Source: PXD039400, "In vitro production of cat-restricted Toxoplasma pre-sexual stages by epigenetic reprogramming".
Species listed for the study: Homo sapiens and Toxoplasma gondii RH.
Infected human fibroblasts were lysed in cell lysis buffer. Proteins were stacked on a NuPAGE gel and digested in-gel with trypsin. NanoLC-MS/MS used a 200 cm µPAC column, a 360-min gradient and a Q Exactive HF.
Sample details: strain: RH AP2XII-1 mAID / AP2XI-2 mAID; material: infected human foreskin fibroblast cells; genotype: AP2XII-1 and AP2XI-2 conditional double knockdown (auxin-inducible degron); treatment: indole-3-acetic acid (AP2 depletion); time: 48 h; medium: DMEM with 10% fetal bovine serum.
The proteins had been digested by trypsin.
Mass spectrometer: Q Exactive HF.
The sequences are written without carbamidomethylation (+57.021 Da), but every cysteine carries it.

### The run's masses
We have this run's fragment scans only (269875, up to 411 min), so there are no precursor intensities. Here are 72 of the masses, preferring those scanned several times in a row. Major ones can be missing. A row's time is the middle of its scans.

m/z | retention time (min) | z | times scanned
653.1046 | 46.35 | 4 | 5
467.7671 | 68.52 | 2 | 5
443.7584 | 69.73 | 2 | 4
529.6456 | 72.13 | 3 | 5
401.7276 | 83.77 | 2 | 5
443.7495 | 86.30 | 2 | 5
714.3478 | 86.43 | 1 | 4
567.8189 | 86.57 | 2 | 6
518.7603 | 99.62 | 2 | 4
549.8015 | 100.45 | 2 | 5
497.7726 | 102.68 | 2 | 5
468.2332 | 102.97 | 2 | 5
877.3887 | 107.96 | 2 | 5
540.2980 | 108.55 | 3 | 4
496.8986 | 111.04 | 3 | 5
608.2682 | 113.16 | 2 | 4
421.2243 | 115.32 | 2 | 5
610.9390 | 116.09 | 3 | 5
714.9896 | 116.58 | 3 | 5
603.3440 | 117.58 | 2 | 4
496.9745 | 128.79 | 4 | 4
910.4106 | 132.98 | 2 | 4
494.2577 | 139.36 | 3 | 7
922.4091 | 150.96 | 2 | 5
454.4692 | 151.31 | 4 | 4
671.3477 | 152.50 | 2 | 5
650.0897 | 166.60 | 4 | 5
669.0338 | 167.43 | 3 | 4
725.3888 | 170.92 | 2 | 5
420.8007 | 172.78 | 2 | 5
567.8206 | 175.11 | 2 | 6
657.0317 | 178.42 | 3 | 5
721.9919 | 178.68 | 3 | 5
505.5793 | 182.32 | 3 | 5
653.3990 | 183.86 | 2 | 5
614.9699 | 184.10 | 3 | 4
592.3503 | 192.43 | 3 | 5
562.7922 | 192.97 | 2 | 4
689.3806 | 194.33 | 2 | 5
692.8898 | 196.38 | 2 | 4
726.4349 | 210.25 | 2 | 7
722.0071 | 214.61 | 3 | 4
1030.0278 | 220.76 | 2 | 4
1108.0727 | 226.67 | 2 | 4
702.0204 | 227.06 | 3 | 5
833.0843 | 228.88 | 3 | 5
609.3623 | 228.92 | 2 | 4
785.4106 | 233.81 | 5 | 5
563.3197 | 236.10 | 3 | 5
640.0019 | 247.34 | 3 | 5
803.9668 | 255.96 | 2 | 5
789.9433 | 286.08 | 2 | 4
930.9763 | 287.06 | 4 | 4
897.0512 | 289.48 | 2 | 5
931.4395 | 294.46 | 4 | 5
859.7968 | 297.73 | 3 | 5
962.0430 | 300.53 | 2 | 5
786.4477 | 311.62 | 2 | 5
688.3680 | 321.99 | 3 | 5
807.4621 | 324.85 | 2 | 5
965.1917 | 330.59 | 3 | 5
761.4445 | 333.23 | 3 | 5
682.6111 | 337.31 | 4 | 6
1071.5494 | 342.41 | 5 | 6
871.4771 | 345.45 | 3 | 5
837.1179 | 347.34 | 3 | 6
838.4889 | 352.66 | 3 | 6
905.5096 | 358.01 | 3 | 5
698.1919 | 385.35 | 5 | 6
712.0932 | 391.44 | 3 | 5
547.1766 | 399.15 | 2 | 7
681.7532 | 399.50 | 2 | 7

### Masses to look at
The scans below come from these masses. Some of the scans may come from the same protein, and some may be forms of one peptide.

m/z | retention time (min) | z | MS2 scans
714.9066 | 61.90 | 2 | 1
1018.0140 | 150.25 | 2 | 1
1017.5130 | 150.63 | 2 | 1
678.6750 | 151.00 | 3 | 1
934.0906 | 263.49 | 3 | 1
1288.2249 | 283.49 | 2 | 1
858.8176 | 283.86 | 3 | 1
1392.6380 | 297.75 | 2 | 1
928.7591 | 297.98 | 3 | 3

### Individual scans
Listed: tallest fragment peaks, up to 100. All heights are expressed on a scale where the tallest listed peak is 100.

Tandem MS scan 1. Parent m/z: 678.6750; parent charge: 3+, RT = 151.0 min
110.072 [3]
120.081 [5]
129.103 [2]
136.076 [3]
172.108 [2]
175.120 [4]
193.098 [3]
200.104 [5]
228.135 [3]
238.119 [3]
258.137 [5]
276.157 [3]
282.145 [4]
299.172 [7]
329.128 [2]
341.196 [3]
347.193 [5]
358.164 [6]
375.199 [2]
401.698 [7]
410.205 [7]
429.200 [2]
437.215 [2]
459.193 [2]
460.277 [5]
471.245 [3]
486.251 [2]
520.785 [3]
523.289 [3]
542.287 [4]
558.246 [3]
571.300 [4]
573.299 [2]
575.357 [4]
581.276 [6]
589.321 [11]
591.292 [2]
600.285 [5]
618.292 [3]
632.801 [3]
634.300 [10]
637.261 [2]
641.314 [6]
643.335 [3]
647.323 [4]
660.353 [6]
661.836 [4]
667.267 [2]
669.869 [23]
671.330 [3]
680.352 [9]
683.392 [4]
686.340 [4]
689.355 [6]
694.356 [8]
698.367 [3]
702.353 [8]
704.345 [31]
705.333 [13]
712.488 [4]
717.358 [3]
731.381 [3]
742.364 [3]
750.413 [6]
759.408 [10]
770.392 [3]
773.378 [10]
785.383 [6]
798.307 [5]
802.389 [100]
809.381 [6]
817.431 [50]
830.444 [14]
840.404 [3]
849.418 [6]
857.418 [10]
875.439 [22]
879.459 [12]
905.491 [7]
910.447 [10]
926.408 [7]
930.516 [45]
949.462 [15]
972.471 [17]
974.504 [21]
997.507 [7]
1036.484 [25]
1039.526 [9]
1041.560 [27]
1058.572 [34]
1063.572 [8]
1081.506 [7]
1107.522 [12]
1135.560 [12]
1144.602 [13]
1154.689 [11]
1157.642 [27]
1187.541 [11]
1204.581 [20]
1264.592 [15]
Leading candidate: LVQEFAAAPASFPACVAER [0.99]
From: Importin-beta N-terminal domain-containing protein (TGRH88_043310, A0A7J6JYZ1, Toxoplasma gondii)
Annotation:
| m/z | ion |
|---|---|
| 120.081 | imm(F) |
| 175.120 | y1 |
| 329.128 | int PAC |
| 375.199 | y3 |
| 401.698 | y7 2+ |
| 634.300 | y5 |
| 705.333 | y6 |
| 759.408 | b7 |
| 802.389 | y7 |
| 830.444 | b8 |
| 949.462 | y8 |
| 1036.484 | y9 |
| 1107.522 | y10 |
| 1187.541 | y11-NH3 |
| 1204.581 | y11 |

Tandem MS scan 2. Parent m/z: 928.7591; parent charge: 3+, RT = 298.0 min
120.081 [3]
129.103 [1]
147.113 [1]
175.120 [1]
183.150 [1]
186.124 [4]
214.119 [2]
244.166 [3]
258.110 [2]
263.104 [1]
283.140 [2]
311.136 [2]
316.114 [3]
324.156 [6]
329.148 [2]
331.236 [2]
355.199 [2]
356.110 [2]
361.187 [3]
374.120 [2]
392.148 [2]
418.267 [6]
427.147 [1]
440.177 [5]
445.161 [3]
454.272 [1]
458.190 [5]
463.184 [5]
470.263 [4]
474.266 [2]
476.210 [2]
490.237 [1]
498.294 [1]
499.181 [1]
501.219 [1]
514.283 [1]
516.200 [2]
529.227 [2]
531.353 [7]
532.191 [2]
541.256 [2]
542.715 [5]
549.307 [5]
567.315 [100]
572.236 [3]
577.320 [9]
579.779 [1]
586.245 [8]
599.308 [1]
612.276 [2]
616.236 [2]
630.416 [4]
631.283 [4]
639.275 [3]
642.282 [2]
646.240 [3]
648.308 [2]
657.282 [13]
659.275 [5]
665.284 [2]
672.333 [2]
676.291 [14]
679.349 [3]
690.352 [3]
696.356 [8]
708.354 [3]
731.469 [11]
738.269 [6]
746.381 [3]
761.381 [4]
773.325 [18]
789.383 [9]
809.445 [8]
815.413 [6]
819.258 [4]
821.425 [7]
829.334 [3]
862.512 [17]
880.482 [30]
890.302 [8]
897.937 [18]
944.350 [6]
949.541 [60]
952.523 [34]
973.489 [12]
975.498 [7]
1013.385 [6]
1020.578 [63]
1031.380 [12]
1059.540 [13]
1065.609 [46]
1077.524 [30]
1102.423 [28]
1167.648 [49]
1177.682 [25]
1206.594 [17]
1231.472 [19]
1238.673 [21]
Leading candidate: EGAAEQAGDDSAEEDAAFASMTVLSALK [0.99]
From: Importin-beta N-terminal domain-containing protein (TGRH88_043310, A0A7J6JYZ1, Toxoplasma gondii)
Annotation:
| m/z | ion |
|---|---|
| 120.081 | imm(F) |
| 129.103 | y1-H2O |
| 147.113 | y1 |
| 258.110 | b3 |
| 311.136 | b4-H2O |
| 316.114 | int EDA |
| 329.148 | b4 |
| 331.236 | y3 |
| 356.110 | int EED-H2O |
| 361.187 | int AAFA |
| 374.120 | int EED |
| 418.267 | y4 |
| 440.177 | b5-H2O |
| 458.190 | b5 |
| 531.353 | y5 |
| 586.245 | b6 |
| 630.416 | y6 |
| 639.275 | b7-H2O |
| 657.282 | b7 |
| 731.469 | y7 |
| 829.334 | b9 |
| 862.512 | y8 |
| 944.350 | b10 |
| 949.541 | y9 |
| 1013.385 | b11-H2O |
| 1020.578 | y10 |
| 1031.380 | b11 |
| 1102.423 | b12 |
| 1167.648 | y11 |
| 1231.472 | b13 |
| 1238.673 | y12 |

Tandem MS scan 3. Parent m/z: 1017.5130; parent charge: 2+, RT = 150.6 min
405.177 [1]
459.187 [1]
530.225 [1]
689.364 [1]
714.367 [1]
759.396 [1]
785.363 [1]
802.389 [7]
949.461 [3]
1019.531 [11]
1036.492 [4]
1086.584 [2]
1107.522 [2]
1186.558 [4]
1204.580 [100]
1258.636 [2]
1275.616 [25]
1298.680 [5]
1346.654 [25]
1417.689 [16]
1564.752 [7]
The same neutral mass as scan 1, in a different charge state and at about the same time. Shared peaks include scan 1's b7, y7, y8, y9, y10 and y11.
Leading candidate: LVQEFAAAPASFPACVAER [0.99]
From: Importin-beta N-terminal domain-containing protein (TGRH88_043310, A0A7J6JYZ1, Toxoplasma gondii)
Annotation:
| m/z | ion |
|---|---|
| 405.177 | int QEF |
| 759.396 | b7 |
| 785.363 | y7-NH3 |
| 802.389 | y7 |
| 949.461 | y8 |
| 1036.492 | y9 |
| 1107.522 | y10 |
| 1186.558 | y11-H2O |
| 1204.580 | y11 |
| 1275.616 | y12 |
| 1346.654 | y13 |
| 1417.689 | y14 |
| 1564.752 | y15 |

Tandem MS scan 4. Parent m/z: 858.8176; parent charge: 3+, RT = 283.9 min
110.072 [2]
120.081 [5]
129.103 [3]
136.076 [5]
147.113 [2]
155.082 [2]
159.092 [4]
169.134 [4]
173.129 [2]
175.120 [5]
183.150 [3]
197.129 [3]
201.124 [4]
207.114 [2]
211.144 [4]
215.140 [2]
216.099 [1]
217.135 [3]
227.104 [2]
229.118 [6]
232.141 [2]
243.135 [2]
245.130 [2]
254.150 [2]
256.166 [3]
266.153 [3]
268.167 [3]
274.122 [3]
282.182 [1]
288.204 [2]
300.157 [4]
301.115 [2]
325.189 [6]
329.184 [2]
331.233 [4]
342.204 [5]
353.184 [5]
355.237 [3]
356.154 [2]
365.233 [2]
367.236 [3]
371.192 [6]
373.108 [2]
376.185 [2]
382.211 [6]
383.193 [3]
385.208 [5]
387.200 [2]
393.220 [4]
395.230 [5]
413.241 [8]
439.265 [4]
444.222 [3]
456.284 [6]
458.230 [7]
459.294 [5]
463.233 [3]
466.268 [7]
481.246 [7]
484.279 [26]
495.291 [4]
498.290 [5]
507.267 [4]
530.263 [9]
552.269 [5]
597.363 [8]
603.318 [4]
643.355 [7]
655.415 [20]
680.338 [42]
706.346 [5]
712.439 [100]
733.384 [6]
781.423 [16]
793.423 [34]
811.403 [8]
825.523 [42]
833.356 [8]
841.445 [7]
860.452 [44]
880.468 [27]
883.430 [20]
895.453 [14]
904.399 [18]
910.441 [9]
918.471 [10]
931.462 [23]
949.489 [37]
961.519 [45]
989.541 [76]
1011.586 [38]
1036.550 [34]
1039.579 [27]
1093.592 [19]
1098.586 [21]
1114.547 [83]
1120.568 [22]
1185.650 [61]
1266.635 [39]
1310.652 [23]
Leading candidate: EVLAALPPASQAQISSWLGPVQLAK [0.99]
From: Importin-beta N-terminal domain-containing protein (TGRH88_043310, A0A7J6JYZ1, Toxoplasma gondii)
Annotation:
| m/z | ion |
|---|---|
| 129.103 | y1-H2O |
| 147.113 | y1 |
| 159.092 | imm(W) |
| 201.124 | a2 |
| 229.118 | b2 |
| 254.150 | int GPV |
| 256.166 | int LAA |
| 266.153 | int PPA |
| 268.167 | int LGP |
| 282.182 | int ALP |
| 325.189 | int PVQ |
| 329.184 | int QIS |
| 331.233 | y3 |
| 342.204 | b3 |
| 353.184 | int PPAS |
| 355.237 | int VLAA |
| 367.236 | int LGPV |
| 382.211 | int GPVQ |
| 395.230 | b4-H2O |
| 413.241 | b4 |
| 444.222 | int SWLG |
| 456.284 | a5 |
| 459.294 | y4 |
| 466.268 | b5-H2O |
| 481.246 | int PPASQ |
| 484.279 | b5 |
| 597.363 | b6 |
| 655.415 | y6 |
| 712.439 | y7 |
| 825.523 | y8 |
| 989.541 | y19 2+ |

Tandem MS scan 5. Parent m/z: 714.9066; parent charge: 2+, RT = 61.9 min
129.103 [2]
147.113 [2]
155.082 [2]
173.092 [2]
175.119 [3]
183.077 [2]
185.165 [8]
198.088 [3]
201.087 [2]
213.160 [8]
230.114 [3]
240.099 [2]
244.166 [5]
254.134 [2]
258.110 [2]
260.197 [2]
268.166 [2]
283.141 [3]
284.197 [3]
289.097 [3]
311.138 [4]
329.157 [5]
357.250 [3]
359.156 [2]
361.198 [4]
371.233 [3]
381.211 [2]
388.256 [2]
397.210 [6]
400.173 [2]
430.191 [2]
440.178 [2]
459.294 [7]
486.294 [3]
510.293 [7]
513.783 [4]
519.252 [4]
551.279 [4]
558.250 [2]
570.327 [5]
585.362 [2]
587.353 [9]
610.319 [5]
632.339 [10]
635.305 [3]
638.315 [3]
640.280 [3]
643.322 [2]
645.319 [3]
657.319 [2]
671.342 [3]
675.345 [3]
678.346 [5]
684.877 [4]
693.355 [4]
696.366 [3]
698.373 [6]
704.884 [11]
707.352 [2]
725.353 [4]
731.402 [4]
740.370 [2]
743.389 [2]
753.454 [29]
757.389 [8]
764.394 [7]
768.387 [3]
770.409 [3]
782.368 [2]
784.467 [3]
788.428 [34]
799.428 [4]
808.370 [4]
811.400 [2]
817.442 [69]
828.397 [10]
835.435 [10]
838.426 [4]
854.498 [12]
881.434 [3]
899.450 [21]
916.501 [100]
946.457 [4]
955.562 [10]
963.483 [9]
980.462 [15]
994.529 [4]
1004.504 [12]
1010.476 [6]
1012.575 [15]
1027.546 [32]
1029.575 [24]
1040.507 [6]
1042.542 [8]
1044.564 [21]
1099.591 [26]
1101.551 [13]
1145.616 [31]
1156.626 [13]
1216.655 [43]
Leading candidate: VLATQVTEQAQLK [0.99]
From: Importin-beta N-terminal domain-containing protein (TGRH88_043310, A0A7J6JYZ1, Toxoplasma gondii)
Annotation:
| m/z | ion |
|---|---|
| 129.103 | y1-H2O |
| 147.113 | y1 |
| 155.082 | int AT-H2O |
| 173.092 | int AT |
| 185.165 | a2 |
| 213.160 | b2 |
| 230.114 | int TQ |
| 240.099 | int EQ-H2O |
| 258.110 | int EQ |
| 260.197 | y2 |
| 284.197 | b3 |
| 359.156 | int TEQ |
| 371.233 | y3-NH3 |
| 388.256 | y3 |
| 430.191 | int TEQA |
| 459.294 | y4 |
| 513.783 | y9-H2O 2+ |
| 570.327 | y5-NH3 |
| 587.353 | y5 |
| 799.428 | y7-H2O |
| 817.442 | y7 |
| 1027.546 | y9-NH3 |
| 1044.564 | y9 |
| 1145.616 | y10 |
| 1216.655 | y11 |
Likely interfering peptide: EAESGTTPAVELPK (2+), giving b2 201.087, y2 244.166, y3 357.250, y4 486.294, y5 585.362, y7 753.454, y8 854.498, y10 1012.575

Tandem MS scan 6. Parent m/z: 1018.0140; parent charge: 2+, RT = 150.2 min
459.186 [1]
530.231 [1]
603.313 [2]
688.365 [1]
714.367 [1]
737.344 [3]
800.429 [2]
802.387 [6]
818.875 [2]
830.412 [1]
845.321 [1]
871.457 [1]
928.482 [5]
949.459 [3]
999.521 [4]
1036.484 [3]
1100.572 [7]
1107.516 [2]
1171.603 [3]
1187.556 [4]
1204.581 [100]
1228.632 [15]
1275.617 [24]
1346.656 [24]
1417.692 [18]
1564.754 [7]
Leading candidate: LVQEFAAAPASFPACVAER isolated at M+1 [0.99]
From: Importin-beta N-terminal domain-containing protein (TGRH88_043310, A0A7J6JYZ1, Toxoplasma gondii)
Annotation:
| m/z | ion |
|---|---|
| 688.365 | b6 |
| 802.387 | y7 |
| 949.459 | y8 |
| 1036.484 | y9 |
| 1107.516 | y10 |
| 1187.556 | y11-NH3 |
| 1204.581 | y11 |
| 1275.617 | y12 |
| 1346.656 | y13 |
| 1417.692 | y14 |
| 1564.754 | y15 |

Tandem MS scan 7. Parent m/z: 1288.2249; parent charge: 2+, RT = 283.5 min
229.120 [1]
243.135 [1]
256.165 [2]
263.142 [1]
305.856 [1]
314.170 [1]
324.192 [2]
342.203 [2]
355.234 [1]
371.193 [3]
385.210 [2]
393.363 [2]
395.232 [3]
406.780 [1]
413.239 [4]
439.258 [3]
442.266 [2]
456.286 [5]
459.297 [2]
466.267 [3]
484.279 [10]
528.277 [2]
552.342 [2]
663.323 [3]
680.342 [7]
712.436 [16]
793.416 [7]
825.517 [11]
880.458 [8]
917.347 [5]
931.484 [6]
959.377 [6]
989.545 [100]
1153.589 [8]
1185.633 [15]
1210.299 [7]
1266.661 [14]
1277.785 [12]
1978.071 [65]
Leading candidate: EVLAALPPASQAQISSWLGPVQLAK isolated at M+1 [0.90]
From: Importin-beta N-terminal domain-containing protein (TGRH88_043310, A0A7J6JYZ1, Toxoplasma gondii)
Annotation:
| m/z | ion |
|---|---|
| 229.120 | b2 |
| 256.165 | int LAA |
| 324.192 | b3-H2O |
| 342.203 | b3 |
| 355.234 | int VLAA |
| 395.232 | b4-H2O |
| 413.239 | b4 |
| 442.266 | y4-NH3 |
| 459.297 | y4 |
| 466.267 | b5-H2O |
| 484.279 | b5 |
| 712.436 | y7 |
| 825.517 | y8 |
| 989.545 | y19 2+ |
| 1978.071 | y19 |

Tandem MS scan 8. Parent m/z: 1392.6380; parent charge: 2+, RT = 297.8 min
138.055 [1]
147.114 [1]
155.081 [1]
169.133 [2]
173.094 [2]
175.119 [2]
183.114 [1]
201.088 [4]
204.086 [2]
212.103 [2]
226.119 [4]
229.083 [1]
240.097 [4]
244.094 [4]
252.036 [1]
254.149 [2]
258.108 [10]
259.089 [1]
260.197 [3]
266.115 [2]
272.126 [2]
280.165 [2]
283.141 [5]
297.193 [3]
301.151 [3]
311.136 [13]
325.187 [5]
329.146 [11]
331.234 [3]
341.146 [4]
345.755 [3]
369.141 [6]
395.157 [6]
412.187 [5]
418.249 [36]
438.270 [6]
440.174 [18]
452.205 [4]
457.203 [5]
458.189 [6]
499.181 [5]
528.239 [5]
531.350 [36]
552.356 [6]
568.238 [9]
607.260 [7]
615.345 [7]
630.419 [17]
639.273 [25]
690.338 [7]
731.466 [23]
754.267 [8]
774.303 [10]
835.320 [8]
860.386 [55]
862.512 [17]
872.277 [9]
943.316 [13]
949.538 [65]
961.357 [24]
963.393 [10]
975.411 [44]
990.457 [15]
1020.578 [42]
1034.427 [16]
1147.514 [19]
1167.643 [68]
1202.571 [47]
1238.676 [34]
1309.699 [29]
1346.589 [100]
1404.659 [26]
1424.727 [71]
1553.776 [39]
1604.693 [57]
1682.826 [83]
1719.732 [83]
Same neutral mass as scan 2, in a different charge state and at about the same time. The peaks in common include that scan's y5, y6, y7, y8, y9, y10, y11 and y12.
Leading candidate: EGAAEQAGDDSAEEDAAFASMTVLSALK [0.99]
From: Importin-beta N-terminal domain-containing protein (TGRH88_043310, A0A7J6JYZ1, Toxoplasma gondii)
Annotation:
| m/z | ion |
|---|---|
| 147.114 | y1 |
| 173.094 | int AE-CO |
| 201.088 | int AE |
| 240.097 | b3-H2O |
| 244.094 | int AGD |
| 258.108 | b3 |
| 260.197 | y2 |
| 272.126 | int AAE |
| 301.151 | a4 |
| 311.136 | b4-H2O |
| 329.146 | b4 |
| 331.234 | y3 |
| 440.174 | b5-H2O |
| 458.189 | b5 |
| 531.350 | y5 |
| 568.238 | b6-H2O |
| 630.419 | y6 |
| 639.273 | b7-H2O |
| 731.466 | y7 |
| 862.512 | y8 |
| 949.538 | y9 |
| 1020.578 | y10 |
| 1167.643 | y11 |
| 1238.676 | y12 |
| 1553.776 | y15 |
| 1682.826 | y16 |

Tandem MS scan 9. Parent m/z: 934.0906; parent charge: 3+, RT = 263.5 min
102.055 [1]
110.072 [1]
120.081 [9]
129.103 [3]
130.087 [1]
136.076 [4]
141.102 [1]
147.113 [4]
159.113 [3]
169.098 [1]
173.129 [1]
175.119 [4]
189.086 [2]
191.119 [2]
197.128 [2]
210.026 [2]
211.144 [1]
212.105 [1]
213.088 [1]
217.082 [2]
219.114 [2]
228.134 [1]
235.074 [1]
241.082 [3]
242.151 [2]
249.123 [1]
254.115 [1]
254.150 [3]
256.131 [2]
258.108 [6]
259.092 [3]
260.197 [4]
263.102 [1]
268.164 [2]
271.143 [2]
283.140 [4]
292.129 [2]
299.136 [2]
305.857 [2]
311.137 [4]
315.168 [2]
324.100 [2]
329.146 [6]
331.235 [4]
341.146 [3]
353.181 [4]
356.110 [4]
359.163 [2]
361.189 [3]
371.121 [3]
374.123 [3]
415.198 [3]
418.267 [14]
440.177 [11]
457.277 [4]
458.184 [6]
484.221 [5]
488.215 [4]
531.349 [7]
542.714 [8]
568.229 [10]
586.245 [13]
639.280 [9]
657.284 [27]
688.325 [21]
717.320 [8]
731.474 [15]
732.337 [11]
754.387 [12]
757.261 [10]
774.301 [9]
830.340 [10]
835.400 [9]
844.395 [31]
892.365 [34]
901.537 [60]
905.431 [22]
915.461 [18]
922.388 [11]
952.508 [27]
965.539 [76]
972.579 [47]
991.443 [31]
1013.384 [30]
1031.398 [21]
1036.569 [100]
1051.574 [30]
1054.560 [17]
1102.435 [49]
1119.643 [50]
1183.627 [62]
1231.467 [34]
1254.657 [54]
Relative to scan 8, the neutral mass is about 15.99 Da heavier. The peaks in common include scan 8's b3, b4, b5, y1, y2, y3, y5 and y7. Moved by the same mass: scan 8's y9 to 965.539, y10 to 1036.569, y11 to 1183.627, y12 to 1254.657.
Leading candidate: EGAAEQAGDDSAEEDAAFASM(+15.99)TVLSALK [0.99]
From: Importin-beta N-terminal domain-containing protein (TGRH88_043310, A0A7J6JYZ1, Toxoplasma gondii)
Annotation:
| m/z | ion |
|---|---|
| 102.055 | a1 |
| 120.081 | imm(F) |
| 129.103 | y1-H2O |
| 130.087 | y1-NH3 |
| 147.113 | y1 |
| 191.119 | int AF-CO |
| 219.114 | int AF |
| 235.074 | int SM(+15.99) |
| 241.082 | int EE-H2O |
| 258.108 | b3 |
| 259.092 | int EE |
| 260.197 | y2 |
| 311.137 | b4-H2O |
| 329.146 | b4 |
| 331.235 | y3 |
| 356.110 | int EED-H2O |
| 361.189 | int AAFA |
| 374.123 | int EED |
| 418.267 | y4 |
| 440.177 | b5-H2O |
| 458.184 | b5 |
| 531.349 | y5 |
| 568.229 | b6-H2O |
| 586.245 | b6 |
| 639.280 | b7-H2O |
| 657.284 | b7 |
| 731.474 | y7 |
| 901.537 | y9-CH4SO |
| 965.539 | y9 |
| 972.579 | y10-CH4SO |
| 1013.384 | b11-H2O |
| 1031.398 | b11 |
| 1036.569 | y10 |
| 1102.435 | b12 |
| 1119.643 | y11-CH4SO |
| 1183.627 | y11 |
| 1231.467 | b13 |
| 1254.657 | y12 |

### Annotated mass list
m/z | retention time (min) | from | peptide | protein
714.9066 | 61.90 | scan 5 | VLATQVTEQAQLK | Importin-beta N-terminal domain-containing protein (A0A7J6JYZ1)
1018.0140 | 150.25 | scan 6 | LVQEFAAAPASFPACVAER isolated at M+1 | Importin-beta N-terminal domain-containing protein (A0A7J6JYZ1)
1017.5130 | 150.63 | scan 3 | LVQEFAAAPASFPACVAER | Importin-beta N-terminal domain-containing protein (A0A7J6JYZ1)
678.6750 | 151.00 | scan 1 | LVQEFAAAPASFPACVAER | Importin-beta N-terminal domain-containing protein (A0A7J6JYZ1)
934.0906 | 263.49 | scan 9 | EGAAEQAGDDSAEEDAAFASM(+15.99)TVLSALK | Importin-beta N-terminal domain-containing protein (A0A7J6JYZ1)
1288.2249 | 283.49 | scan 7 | EVLAALPPASQAQISSWLGPVQLAK isolated at M+1 | Importin-beta N-terminal domain-containing protein (A0A7J6JYZ1)
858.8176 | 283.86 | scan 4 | EVLAALPPASQAQISSWLGPVQLAK | Importin-beta N-terminal domain-containing protein (A0A7J6JYZ1)
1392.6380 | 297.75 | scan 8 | EGAAEQAGDDSAEEDAAFASMTVLSALK | Importin-beta N-terminal domain-containing protein (A0A7J6JYZ1)
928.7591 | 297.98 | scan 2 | EGAAEQAGDDSAEEDAAFASMTVLSALK | Importin-beta N-terminal domain-containing protein (A0A7J6JYZ1)

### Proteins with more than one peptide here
- Scans 1, 2, 3, 4, 5, 6, 7, 8 and 9: 4 peptides of Importin-beta N-terminal domain-containing protein (TGRH88_043310, A0A7J6JYZ1, Toxoplasma gondii). These scans cover residues 648-675, 925-943, 950-962 and 1051-1075 of its 1095 residues.